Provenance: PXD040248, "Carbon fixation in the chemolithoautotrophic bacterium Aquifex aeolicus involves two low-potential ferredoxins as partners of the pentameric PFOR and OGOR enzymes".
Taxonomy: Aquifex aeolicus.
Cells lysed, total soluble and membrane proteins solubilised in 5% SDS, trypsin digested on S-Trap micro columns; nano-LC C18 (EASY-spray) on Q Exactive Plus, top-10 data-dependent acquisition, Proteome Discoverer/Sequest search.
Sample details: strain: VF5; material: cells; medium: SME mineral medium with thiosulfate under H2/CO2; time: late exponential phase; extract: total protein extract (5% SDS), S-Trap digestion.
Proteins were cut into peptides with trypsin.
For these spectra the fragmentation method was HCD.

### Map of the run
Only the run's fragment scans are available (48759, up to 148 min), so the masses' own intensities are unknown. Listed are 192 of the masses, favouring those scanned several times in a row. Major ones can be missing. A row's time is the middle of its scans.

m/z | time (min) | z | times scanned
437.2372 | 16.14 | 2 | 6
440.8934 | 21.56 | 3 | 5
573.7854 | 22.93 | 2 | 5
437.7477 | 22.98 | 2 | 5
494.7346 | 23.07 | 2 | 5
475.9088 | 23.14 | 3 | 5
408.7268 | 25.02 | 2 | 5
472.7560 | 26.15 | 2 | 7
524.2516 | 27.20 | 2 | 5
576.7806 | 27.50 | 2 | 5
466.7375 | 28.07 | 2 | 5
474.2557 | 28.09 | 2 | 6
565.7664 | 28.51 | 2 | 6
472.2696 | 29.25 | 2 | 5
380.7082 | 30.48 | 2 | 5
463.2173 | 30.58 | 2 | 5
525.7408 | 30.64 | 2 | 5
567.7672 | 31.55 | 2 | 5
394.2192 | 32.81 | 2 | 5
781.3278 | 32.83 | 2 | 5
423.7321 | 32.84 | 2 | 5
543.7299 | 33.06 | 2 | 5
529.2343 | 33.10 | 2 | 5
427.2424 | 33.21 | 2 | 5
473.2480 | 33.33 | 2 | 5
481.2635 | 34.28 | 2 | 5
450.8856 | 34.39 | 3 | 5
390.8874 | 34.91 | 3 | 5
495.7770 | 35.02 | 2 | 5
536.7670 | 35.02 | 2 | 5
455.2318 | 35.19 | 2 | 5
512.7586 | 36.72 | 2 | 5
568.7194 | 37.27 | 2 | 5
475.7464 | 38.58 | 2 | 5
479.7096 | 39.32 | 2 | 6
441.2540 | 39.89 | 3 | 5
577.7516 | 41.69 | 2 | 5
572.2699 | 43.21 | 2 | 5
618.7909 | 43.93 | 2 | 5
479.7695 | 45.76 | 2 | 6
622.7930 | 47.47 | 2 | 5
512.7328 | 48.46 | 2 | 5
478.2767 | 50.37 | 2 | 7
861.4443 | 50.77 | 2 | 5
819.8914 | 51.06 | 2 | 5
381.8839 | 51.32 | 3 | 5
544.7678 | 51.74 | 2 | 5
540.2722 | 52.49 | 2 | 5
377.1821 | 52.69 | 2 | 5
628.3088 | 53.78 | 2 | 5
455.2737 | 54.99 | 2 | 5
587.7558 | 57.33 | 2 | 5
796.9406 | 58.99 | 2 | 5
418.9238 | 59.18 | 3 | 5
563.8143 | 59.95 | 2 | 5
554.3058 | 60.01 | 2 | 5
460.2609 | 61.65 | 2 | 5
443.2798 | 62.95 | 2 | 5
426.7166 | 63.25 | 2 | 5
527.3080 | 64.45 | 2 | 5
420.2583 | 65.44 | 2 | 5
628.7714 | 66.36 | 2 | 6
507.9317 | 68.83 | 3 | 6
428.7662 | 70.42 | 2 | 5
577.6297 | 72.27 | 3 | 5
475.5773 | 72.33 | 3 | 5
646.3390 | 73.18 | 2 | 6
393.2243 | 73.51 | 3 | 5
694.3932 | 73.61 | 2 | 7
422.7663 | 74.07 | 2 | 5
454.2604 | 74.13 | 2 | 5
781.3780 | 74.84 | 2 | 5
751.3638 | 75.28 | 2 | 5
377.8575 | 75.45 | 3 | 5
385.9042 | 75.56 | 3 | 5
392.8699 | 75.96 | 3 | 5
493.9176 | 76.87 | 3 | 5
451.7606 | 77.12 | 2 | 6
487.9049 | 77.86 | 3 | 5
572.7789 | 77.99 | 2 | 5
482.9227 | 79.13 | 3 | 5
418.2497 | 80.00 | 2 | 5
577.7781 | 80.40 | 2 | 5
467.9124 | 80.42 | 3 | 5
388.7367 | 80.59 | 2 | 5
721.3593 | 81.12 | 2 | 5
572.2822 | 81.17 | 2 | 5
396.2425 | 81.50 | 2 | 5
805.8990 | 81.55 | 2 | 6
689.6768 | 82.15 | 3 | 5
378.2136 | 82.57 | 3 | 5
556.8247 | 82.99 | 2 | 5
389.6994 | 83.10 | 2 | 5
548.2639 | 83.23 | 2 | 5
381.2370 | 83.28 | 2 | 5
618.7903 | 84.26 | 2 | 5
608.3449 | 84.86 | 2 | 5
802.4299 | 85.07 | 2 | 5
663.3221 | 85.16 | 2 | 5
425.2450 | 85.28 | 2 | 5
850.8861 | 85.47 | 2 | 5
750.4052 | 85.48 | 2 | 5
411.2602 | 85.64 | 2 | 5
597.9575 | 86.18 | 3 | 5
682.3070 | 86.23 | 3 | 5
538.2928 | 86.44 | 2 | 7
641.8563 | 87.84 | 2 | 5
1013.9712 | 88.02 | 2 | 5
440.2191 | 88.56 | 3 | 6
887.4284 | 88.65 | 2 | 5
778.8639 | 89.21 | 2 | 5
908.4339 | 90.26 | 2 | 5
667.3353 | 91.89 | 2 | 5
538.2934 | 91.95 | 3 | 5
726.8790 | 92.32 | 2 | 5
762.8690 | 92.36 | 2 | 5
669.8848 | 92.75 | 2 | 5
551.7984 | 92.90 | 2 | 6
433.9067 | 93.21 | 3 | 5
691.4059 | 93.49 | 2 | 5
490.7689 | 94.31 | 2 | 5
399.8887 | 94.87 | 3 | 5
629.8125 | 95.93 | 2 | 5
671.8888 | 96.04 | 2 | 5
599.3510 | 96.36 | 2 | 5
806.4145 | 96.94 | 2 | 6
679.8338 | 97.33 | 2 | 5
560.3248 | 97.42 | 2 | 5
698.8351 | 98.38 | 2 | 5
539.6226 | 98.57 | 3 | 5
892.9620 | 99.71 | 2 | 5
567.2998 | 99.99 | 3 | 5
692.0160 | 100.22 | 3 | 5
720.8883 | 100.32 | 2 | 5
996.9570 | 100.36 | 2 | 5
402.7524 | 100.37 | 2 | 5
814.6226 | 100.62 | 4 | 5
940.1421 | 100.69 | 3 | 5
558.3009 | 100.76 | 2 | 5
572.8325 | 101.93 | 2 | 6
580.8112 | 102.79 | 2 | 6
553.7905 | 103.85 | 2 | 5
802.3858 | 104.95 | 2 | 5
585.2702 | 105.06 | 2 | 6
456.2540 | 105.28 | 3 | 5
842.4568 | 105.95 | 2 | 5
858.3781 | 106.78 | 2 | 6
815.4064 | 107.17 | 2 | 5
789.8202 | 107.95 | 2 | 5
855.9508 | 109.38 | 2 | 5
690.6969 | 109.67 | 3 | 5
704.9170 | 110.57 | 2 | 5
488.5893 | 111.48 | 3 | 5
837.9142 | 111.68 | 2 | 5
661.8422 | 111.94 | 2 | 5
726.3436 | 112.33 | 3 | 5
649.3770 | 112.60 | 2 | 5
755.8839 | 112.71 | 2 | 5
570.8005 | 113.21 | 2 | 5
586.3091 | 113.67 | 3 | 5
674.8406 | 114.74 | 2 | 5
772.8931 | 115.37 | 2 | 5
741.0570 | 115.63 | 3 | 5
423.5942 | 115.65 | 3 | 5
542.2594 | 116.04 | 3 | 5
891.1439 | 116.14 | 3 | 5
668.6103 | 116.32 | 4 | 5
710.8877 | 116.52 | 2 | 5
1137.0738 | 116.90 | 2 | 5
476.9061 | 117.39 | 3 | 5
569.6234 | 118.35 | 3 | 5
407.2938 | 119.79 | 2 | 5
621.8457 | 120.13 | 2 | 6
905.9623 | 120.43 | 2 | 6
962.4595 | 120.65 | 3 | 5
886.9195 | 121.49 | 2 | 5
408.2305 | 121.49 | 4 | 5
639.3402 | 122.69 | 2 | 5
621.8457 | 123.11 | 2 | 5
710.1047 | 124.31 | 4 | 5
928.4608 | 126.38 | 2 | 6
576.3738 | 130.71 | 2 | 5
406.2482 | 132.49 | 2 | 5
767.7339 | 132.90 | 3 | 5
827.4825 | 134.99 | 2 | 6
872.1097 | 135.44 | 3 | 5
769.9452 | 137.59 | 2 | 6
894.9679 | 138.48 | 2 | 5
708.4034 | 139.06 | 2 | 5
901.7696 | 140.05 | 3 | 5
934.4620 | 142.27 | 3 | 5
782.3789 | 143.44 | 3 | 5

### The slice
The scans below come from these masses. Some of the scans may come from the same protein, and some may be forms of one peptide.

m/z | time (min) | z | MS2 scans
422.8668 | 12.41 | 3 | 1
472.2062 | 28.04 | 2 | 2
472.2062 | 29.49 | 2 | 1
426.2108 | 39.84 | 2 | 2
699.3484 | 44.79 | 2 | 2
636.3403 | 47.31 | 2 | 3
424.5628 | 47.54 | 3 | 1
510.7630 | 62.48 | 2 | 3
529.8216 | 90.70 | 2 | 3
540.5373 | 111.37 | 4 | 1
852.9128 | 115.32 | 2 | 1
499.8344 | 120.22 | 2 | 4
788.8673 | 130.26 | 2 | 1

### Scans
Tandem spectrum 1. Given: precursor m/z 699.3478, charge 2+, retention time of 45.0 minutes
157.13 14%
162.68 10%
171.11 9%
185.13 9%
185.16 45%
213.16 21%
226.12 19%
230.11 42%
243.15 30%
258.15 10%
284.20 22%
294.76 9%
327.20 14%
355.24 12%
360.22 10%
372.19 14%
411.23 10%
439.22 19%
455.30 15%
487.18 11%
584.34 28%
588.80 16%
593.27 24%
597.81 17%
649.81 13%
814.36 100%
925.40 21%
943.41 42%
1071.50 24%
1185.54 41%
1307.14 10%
Top hit: VLNKEPYDYEK - 0.99
From: Uncharacterized protein (aq_492, O66782)
Ions assigned: {"a2": 185.16, "b2": 213.16, "int. NK": 243.15, "y2-H2O": 258.15, "b3": 327.20, "int. NKE": 372.19, "y3": 439.22, "b4": 455.30, "b5": 584.34, "y9^2": 593.27, "y10^2": 649.81, "y6": 814.36, "y7-H2O": 925.40, "y7": 943.41, "y8": 1071.50, "y9": 1185.54}

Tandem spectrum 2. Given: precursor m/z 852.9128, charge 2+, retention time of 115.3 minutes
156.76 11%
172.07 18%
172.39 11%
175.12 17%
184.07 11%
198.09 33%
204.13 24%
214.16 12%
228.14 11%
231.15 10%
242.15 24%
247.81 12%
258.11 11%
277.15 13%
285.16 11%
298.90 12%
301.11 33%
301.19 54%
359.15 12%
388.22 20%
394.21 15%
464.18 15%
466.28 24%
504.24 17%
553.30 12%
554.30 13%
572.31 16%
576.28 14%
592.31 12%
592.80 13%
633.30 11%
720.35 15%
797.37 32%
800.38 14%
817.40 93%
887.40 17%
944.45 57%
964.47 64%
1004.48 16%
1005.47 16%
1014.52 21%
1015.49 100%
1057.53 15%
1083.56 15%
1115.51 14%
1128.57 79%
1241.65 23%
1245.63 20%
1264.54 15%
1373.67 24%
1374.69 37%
Top hit: GNEYLLAFTDDYRK - 0.99
From: Uncharacterized protein (aq_492, O66782)
Ions assigned: {"b2": 172.07, "b3": 301.11, "b4": 464.18, "y3": 466.28, "y6": 797.37, "y7": 944.45, "y8": 1015.49, "y9": 1128.57, "y10": 1241.65}

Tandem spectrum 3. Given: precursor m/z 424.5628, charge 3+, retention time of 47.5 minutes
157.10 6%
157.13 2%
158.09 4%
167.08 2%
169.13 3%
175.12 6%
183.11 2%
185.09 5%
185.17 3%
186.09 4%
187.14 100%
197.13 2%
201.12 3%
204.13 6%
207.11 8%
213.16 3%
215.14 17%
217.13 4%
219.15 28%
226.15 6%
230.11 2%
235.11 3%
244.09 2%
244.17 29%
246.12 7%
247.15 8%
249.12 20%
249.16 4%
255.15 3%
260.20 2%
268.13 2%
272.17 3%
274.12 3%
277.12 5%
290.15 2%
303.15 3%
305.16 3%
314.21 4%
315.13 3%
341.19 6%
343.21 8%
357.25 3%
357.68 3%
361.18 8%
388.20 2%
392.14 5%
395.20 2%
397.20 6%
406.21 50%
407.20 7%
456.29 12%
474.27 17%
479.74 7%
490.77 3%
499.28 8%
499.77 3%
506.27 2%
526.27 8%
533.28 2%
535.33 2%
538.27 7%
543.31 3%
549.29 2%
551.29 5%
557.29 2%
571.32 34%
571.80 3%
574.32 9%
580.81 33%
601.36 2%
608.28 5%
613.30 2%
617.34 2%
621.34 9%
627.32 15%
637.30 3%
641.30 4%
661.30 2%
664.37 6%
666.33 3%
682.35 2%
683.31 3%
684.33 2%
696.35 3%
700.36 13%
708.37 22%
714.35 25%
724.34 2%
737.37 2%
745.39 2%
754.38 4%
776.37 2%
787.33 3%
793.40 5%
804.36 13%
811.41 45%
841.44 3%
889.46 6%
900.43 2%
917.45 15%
Top hit: TIVFPSTGQHGK - 0.99
From: Uncharacterized protein (aq_492, O66782)
Ions assigned: {"a2": 187.14, "b2-H2O": 197.13, "y2": 204.13, "b2": 215.14, "y6-H2O^2": 305.16, "b3": 314.21, "y3": 341.19, "y7^2": 357.68, "y8-H2O^2": 397.20, "y8^2": 406.21, "y9^2": 479.74, "y5": 526.27, "int. PSTGQH": 608.28, "y6": 627.32, "y7-H2O": 696.35, "y7": 714.35, "y8-H2O": 793.40, "y8": 811.41}
Likely also present: LYRPSNGELPK (3+), giving y2 244.17, y3 357.25, y5 543.31, b5 617.34, y8 841.44, b8 917.45

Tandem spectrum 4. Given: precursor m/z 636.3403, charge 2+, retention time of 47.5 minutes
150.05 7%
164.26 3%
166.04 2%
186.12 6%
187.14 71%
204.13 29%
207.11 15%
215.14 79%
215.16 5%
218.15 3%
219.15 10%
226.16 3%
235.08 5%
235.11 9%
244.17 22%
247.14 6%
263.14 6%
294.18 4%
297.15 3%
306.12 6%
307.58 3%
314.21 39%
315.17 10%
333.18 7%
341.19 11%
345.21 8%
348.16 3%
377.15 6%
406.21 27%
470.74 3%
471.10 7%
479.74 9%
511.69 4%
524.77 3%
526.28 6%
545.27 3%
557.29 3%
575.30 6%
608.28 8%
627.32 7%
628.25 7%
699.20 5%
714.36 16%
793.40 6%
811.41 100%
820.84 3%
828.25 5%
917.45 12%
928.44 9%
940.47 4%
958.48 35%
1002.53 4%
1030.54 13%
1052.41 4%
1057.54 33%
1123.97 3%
Same neutral mass as scan 3, at another charge and at about the same time. The peaks in common include that scan's y2, y3, y5, y6, y7, y8, y8^2 and y9^2.
Top hit: TIVFPSTGQHGK - 0.99
From: Uncharacterized protein (aq_492, O66782)
Ions assigned: {"y2-H2O": 186.12, "a2": 187.14, "y2": 204.13, "b2": 215.14, "int. VF-CO": 219.15, "int. VF": 247.14, "b3": 314.21, "y3": 341.19, "y8^2": 406.21, "y9-H2O^2": 470.74, "y9^2": 479.74, "y5": 526.28, "int. PSTGQH": 608.28, "y6": 627.32, "y7": 714.36, "y8-H2O": 793.40, "y8": 811.41, "y9-H2O": 940.47, "y9": 958.48, "y10": 1057.54}

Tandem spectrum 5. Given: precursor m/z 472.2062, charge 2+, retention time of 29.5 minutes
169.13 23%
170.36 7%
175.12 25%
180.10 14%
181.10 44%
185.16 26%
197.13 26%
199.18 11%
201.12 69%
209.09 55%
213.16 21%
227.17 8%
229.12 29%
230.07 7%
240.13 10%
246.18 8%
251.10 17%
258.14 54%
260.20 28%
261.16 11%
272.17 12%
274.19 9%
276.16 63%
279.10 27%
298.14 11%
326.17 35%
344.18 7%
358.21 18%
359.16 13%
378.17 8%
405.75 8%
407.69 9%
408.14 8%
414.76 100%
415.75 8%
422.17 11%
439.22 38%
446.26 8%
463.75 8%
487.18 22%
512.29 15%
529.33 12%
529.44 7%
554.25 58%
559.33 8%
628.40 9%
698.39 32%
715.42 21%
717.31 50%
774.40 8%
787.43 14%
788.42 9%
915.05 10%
Top hit: EPYDYEK - 0.98
From: Uncharacterized protein (aq_492, O66782)
Ions assigned: {"b2-H2O": 209.09, "y2-H2O": 258.14, "y2": 276.16, "y5^2": 359.16, "y6^2": 407.69, "y3": 439.22, "b4-H2O": 487.18, "y4": 554.25, "y5": 717.31}

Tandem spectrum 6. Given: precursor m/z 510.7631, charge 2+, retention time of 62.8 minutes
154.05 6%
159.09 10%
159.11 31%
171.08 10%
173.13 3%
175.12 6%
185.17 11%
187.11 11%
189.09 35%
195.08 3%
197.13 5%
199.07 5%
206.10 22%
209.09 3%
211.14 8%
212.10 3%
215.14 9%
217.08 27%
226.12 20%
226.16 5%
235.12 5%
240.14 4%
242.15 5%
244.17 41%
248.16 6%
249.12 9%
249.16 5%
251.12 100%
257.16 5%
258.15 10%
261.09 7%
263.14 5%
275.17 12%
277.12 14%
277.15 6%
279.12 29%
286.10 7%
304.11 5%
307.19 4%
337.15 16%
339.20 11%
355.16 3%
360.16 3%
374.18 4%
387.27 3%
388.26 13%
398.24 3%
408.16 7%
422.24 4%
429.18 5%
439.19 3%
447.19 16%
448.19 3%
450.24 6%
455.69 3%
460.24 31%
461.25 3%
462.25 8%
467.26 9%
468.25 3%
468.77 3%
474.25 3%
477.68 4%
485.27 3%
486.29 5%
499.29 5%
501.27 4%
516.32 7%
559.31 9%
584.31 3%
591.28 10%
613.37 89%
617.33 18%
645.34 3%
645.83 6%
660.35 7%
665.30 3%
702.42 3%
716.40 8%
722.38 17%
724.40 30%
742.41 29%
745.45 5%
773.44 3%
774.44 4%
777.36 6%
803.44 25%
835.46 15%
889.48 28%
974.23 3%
Top hit: MFEPQIQK - 0.99
From: Uncharacterized protein (aq_492, O66782)
Ions assigned: {"a2": 251.12, "y2-H2O": 257.16, "y2-NH3": 258.15, "y2": 275.17, "b2": 279.12, "y5^2": 307.19, "int. EPQ-H2O": 337.15, "int. PQI": 339.20, "int. EPQ": 355.16, "y3": 388.26, "b3": 408.16, "int. PQIQ": 467.26, "int. EPQI": 468.25, "y4-NH3": 499.29, "y4": 516.32, "y5": 613.37, "y6-H2O": 724.40, "y6": 742.41, "y7": 889.48}

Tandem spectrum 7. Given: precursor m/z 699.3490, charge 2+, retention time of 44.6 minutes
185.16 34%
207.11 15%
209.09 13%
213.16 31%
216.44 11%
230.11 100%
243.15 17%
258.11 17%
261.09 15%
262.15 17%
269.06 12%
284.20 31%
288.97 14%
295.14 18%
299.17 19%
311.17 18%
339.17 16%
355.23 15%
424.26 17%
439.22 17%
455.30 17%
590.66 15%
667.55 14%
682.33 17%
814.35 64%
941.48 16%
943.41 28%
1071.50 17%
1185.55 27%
The same precursor as scan 1 and at about the same time. Recurring here: that scan's b2, b4, y3, y7, y8 and y9.
Top hit: VLNKEPYDYEK - 0.99
From: Uncharacterized protein (aq_492, O66782)
Ions assigned: {"a2": 185.16, "b2": 213.16, "y3": 439.22, "b4": 455.30, "b8-H2O": 941.48, "y7": 943.41, "y8": 1071.50, "y9": 1185.55}

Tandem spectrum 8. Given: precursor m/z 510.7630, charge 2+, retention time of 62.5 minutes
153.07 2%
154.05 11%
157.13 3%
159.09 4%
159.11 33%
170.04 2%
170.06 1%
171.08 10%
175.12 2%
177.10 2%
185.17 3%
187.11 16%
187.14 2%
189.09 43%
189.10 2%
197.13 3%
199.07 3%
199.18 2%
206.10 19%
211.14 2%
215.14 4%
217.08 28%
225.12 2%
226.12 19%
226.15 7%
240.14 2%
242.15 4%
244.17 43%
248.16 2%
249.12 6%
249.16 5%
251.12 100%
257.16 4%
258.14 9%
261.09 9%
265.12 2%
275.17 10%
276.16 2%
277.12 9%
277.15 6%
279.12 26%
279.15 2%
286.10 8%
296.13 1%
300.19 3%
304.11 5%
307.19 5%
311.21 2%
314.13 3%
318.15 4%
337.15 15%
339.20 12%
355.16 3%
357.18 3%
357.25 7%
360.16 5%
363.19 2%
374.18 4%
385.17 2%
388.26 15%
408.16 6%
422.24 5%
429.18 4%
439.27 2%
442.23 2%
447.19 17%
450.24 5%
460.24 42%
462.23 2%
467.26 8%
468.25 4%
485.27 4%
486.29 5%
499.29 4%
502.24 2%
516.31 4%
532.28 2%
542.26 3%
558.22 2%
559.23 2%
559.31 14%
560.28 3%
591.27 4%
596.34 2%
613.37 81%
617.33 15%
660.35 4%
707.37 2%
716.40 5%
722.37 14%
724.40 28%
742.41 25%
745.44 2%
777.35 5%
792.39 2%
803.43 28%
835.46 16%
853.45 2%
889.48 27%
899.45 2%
The same precursor as scan 6 and at about the same time. The peaks in common include scan 6's b3, y2, y3, y4, y5, y5^2, y6 and y7.
Top hit: MFEPQIQK - 0.99
From: Uncharacterized protein (aq_492, O66782)
Ions assigned: {"a2": 251.12, "y2-H2O": 257.16, "y2-NH3": 258.14, "y2": 275.17, "b2": 279.12, "y5^2": 307.19, "int. EPQ-H2O": 337.15, "int. PQI": 339.20, "int. EPQ": 355.16, "y3": 388.26, "b3": 408.16, "int. PQIQ": 467.26, "y4-NH3": 499.29, "y4": 516.31, "y5-NH3": 596.34, "y5": 613.37, "y6-H2O": 724.40, "y6": 742.41, "y7": 889.48}
Likely also present: SVIYVPSEK (2+), giving b2 187.11, y2 276.16, b3 300.19, y3 363.19, y4 460.24, y5 559.31, y6 722.37, y7 835.46

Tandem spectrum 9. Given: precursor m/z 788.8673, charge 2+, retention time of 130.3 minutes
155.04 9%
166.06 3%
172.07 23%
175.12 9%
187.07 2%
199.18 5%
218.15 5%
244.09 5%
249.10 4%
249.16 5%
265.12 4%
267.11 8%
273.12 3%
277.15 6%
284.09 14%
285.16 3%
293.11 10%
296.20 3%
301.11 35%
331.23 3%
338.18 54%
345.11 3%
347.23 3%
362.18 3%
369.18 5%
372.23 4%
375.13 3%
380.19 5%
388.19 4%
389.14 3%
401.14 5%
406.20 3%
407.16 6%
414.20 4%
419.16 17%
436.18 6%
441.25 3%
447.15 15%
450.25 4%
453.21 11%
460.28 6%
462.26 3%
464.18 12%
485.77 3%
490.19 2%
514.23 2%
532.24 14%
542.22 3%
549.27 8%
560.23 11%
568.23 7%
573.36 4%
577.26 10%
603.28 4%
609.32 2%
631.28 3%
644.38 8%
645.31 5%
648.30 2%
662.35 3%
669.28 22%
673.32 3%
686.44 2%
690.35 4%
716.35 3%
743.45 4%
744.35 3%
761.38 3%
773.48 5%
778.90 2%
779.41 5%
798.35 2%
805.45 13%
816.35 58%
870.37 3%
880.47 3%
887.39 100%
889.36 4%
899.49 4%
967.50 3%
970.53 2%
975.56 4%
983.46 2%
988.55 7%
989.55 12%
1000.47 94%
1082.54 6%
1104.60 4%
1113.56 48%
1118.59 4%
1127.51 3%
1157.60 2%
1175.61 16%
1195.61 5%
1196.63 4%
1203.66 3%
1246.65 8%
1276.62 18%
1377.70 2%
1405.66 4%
Relative to scan 2, this peptide measures about 128.09 Da lighter. Shared peaks include that scan's b2, b3 and b4. Moved by the same mass: that scan's y3 to 338.18 (y2 here), y6 to 669.28 (y5 here), y7 to 816.35 (y6 here), y8 to 887.39 (y7 here), y9 to 1000.47 (y8 here).
Top hit: GNEYLLAFTDDYR - 0.99
From: Uncharacterized protein (aq_492, O66782)
Ions assigned: {"b2-NH3": 155.04, "b2": 172.07, "y1": 175.12, "int. NE": 244.09, "int. YL-CO": 249.16, "int. EY-CO": 265.12, "a3": 273.12, "int. YL": 277.15, "b3-NH3": 284.09, "int. EY": 293.11, "b3": 301.11, "y2": 338.18, "int. EYL-H2O": 388.19, "int. NEY-H2O": 389.14, "int. EYL": 406.20, "int. NEY": 407.16, "y3-NH3": 436.18, "b4-NH3": 447.15, "y3": 453.21, "b4": 464.18, "a5": 549.27, "b5-NH3": 560.23, "y4": 568.23, "b5": 577.26, "a6": 662.35, "y5": 669.28, "b6-NH3": 673.32, "b6": 690.35, "b7-NH3": 744.35, "b7": 761.38, "y6": 816.35, "y7": 887.39, "y8": 1000.47, "y9": 1113.56, "y10": 1276.62, "y11": 1405.66}
Likely also present: GYKPVVVSSAMAGETDSLIELAK (3+), giving y2 218.15, y3 331.23, y4 460.28, y5 573.36, b6 644.38, y6 686.44, y7 773.48, y9 989.55, y10 1118.59, y11 1175.61, y12 1246.65, y13 1377.70

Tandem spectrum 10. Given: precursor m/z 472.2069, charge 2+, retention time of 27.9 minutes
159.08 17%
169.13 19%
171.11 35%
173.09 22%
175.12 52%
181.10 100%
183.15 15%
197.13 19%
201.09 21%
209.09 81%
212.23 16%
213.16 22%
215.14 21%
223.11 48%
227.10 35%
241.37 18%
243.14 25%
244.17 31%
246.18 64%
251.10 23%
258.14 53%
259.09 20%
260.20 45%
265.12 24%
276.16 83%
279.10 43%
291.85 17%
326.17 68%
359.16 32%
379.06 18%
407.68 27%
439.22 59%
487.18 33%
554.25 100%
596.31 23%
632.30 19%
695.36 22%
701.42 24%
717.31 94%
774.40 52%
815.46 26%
Same precursor as scan 5, but 2 min earlier. Shared peaks include that scan's y2, y3, y4, y5, y5^2 and y6^2.
Top hit: EPYDYEK - 0.99
From: Uncharacterized protein (aq_492, O66782)
Ions assigned: {"b2-H2O": 209.09, "b2": 227.10, "y2-H2O": 258.14, "y2": 276.16, "y5^2": 359.16, "y6^2": 407.68, "y3": 439.22, "b4-H2O": 487.18, "y4": 554.25, "y5": 717.31}

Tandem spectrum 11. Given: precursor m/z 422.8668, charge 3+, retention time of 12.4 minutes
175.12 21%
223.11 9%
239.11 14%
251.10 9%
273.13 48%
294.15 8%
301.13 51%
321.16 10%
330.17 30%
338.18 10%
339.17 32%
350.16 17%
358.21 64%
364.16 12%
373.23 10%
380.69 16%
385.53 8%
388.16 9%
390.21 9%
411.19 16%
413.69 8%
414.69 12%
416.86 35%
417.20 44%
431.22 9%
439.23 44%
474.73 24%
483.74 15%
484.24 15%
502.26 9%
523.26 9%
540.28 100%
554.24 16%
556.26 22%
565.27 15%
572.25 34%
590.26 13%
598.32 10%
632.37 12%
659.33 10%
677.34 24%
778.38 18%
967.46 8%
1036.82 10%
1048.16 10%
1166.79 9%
Top hit: HYSTTHTTYR - 0.99
From: Uncharacterized protein (aq_492, O66782)
Ions assigned: {"y1": 175.12, "int. YS-CO": 223.11, "int. TH": 239.11, "int. YS": 251.10, "a2": 273.13, "b2": 301.13, "y2-NH3": 321.16, "y5-H2O^2": 330.17, "y2": 338.18, "y5^2": 339.17, "b6^2": 364.16, "y6-H2O^2": 380.69, "b3": 388.16, "b7^2": 414.69, "precursor-H2O^3": 416.86, "precursor-H2O^3 13C": 417.20, "y7-H2O^2": 431.22, "y3": 439.23, "y8-H2O^2": 474.73, "y8^2": 483.74, "y8^2 13C": 484.24, "y4": 540.28, "y9-H2O^2": 556.26, "y9^2": 565.27, "b5-H2O": 572.25, "b5": 590.26, "y5-H2O": 659.33, "y5": 677.34, "y6": 778.38}

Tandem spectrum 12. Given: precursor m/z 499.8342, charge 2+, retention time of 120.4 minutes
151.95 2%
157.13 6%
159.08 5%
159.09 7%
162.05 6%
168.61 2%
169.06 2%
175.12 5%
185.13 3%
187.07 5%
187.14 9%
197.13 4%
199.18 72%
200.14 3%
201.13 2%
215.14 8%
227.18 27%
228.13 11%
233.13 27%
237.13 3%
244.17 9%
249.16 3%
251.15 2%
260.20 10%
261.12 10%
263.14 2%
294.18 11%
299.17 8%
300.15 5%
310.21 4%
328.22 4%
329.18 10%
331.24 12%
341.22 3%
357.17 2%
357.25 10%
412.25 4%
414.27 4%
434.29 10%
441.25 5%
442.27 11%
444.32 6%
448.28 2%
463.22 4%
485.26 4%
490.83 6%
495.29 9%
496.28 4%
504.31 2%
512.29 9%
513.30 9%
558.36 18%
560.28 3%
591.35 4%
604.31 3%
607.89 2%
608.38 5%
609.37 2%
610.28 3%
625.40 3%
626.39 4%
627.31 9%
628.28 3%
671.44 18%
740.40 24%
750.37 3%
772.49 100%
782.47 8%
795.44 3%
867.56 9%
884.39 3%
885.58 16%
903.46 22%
Top hit: LLTINLALK - 0.99
From: Uncharacterized protein (aq_492, O66782)
Ions assigned: {"int. LA-CO": 157.13, "int. LA": 185.13, "int. LT-CO": 187.14, "int. LT-H2O": 197.13, "a2": 199.18, "int. IN-CO": 200.14, "int. LT": 215.14, "b2": 227.18, "int. IN": 228.13, "y2": 260.20, "int. NLA": 299.17, "b3-H2O": 310.21, "b3": 328.22, "int. TIN": 329.18, "y3": 331.24, "int. INL": 341.22, "int. INLA": 412.25, "y8-H2O^2": 434.29, "int. LTIN": 442.27, "y4": 444.32, "precursor-H2O^2": 490.83, "y5": 558.36, "y6": 671.44, "y7": 772.49, "y8-H2O": 867.56, "y8": 885.58}

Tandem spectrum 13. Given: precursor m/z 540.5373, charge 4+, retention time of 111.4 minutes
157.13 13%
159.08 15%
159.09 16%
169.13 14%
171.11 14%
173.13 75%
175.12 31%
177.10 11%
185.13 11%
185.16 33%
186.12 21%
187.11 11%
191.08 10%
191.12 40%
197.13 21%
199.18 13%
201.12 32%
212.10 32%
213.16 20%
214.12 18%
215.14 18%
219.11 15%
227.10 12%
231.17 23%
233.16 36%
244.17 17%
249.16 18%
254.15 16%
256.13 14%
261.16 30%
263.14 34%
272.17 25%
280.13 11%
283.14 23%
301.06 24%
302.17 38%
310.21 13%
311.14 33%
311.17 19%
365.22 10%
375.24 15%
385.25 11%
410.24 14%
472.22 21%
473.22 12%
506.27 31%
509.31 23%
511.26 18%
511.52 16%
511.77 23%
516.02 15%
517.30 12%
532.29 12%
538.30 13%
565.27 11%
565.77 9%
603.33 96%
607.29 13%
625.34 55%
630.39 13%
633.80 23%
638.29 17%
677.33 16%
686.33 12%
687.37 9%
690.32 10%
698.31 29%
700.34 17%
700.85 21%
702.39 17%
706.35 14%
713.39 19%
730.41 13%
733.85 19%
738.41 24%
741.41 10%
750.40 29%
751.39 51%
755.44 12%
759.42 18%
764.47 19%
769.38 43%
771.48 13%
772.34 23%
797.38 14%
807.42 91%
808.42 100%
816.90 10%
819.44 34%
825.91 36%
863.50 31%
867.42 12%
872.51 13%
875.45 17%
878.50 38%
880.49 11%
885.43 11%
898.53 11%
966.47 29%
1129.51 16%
Compared with scan 11, the neutral mass is about 892.54 Da heavier. The peaks in common include scan 11's y1, y5 and y9^2.
Top hit: VPNVVIALSHYSTTHTTYR - 0.99
From: Uncharacterized protein (aq_492, O66782)
Ions assigned: {"a2": 169.13, "y1": 175.12, "b2": 197.13, "b3": 311.17, "b4": 410.24, "b5": 509.31, "y9^2": 565.27, "y10^2": 633.80, "y5": 677.33, "y18^3": 687.37, "y12^2": 733.85, "y13^2": 769.38, "y14-H2O^2": 816.90, "y14^2": 825.91, "y15^2": 875.45, "y8": 966.47, "y9": 1129.51}
Likely also present: ASIGFSMLPR (2+), giving b2 159.08, y2 272.17, y3 385.25, y5 603.33, y6 750.40, y7 807.42

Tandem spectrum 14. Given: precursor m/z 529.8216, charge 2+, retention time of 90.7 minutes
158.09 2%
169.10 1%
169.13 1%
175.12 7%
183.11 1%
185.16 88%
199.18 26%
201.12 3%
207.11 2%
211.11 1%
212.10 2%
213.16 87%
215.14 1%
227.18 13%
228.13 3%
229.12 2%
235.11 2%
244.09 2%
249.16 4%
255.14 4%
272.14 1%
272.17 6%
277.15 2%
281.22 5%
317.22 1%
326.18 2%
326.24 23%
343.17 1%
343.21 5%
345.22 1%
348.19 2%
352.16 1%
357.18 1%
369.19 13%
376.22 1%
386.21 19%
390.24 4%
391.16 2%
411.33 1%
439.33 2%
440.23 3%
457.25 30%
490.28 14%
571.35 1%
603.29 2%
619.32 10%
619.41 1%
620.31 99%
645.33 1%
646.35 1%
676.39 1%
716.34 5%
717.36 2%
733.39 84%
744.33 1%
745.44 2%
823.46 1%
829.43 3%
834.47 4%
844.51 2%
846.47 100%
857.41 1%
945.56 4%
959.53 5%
Top hit: LVILYAPNR - 0.95
From: Uncharacterized protein (aq_492, O66782)
Ions assigned: {"y1-NH3": 158.09, "int. AP": 169.10, "y1": 175.12, "a2": 185.16, "int. IL-CO": 199.18, "int. YA-CO": 207.11, "int. PN": 212.10, "b2": 213.16, "int. IL": 227.18, "int. YA": 235.11, "int. LY-CO": 249.16, "y2-NH3": 272.14, "int. LY": 277.15, "b3": 326.24, "int. LYA": 348.19, "y3-NH3": 369.19, "y3": 386.21, "int. ILY": 390.24, "a4": 411.33, "b4": 439.33, "y4-NH3": 440.23, "y4": 457.25, "y5-NH3": 603.29, "y5": 620.31, "y8": 945.56}

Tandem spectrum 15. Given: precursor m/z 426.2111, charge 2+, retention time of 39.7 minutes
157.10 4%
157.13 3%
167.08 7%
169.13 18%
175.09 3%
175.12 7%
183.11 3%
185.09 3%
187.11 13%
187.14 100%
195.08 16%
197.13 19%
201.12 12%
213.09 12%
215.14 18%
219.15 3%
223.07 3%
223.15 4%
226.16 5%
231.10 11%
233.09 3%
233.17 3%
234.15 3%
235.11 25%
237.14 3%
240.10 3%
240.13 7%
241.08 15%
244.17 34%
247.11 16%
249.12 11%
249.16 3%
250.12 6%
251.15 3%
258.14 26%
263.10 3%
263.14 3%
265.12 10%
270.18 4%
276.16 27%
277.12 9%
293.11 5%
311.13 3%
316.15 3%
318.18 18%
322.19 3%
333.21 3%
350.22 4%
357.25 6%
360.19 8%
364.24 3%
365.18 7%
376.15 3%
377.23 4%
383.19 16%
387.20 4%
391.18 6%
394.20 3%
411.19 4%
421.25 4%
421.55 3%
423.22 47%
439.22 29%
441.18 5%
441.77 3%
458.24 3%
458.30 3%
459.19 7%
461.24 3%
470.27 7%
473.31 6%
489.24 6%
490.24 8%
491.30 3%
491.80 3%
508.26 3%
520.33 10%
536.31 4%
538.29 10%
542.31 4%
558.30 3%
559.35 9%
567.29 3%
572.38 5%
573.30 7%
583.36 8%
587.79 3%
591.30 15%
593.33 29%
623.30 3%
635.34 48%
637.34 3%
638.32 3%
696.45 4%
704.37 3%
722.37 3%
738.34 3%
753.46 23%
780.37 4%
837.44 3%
Top hit: EEGIFEK - 0.90
From: Uncharacterized protein (aq_492, O66782)
Ions assigned: {"a2": 231.10, "b2-H2O": 241.08, "y2-H2O": 258.14, "y2": 276.16, "b4-H2O": 411.19, "y3": 423.22, "y4": 536.31, "y5": 593.33, "y6-H2O": 704.37, "y6": 722.37}
Likely also present: VGLLHVSK (2+), giving b2 157.10, y2 234.15, b3 270.18, y3 333.21, y4 470.27, b5 520.33, y5 583.36, y7 753.46

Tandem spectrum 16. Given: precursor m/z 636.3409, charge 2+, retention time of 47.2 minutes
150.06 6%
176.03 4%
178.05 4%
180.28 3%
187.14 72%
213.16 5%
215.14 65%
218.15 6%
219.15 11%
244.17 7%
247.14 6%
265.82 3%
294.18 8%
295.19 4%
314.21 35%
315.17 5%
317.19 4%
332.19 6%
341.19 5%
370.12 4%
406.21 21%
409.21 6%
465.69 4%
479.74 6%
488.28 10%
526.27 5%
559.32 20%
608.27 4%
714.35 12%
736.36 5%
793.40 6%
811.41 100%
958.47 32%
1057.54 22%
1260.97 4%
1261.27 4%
The same neutral mass as scan 3, in a different charge state and at about the same time. Recurring here: that scan's b2, b3, y3, y5, y7, y8, y8^2 and y9^2.
Top hit: TIVFPSTGQHGK - 0.99
From: Uncharacterized protein (aq_492, O66782)
Ions assigned: {"a2": 187.14, "int. IV": 213.16, "b2": 215.14, "int. VF-CO": 219.15, "int. VF": 247.14, "b3": 314.21, "y3": 341.19, "y8^2": 406.21, "y9^2": 479.74, "y5": 526.27, "y7": 714.35, "y8-H2O": 793.40, "y8": 811.41, "y9": 958.47, "y10": 1057.54}

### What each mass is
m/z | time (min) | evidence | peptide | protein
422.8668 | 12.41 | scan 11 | HYSTTHTTYR | Uncharacterized protein (O66782)
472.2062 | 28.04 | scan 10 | EPYDYEK | Uncharacterized protein (O66782)
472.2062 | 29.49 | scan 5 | EPYDYEK | Uncharacterized protein (O66782)
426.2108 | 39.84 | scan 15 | EEGIFEK | Uncharacterized protein (O66782)
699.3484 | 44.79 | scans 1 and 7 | VLNKEPYDYEK | Uncharacterized protein (O66782)
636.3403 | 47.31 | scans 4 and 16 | TIVFPSTGQHGK | Uncharacterized protein (O66782)
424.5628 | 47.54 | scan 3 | TIVFPSTGQHGK | Uncharacterized protein (O66782)
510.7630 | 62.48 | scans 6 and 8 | MFEPQIQK | Uncharacterized protein (O66782)
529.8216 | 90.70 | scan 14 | LVILYAPNR | Uncharacterized protein (O66782)
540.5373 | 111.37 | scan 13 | VPNVVIALSHYSTTHTTYR | Uncharacterized protein (O66782)
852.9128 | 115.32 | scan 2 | GNEYLLAFTDDYRK | Uncharacterized protein (O66782)
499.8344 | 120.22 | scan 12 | LLTINLALK | Uncharacterized protein (O66782)
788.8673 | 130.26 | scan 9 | GNEYLLAFTDDYR | Uncharacterized protein (O66782)

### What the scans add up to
- Scans 1, 2, 3, 4, 5, 6, 7, 8, 9, 10, 11, 12, 13, 14, 15 and 16: 11 peptides of Uncharacterized protein (aq_492, O66782). These scans cover residues 1-31, 53-64, 85-102, 114-132 and 235-243 of its 312 residues.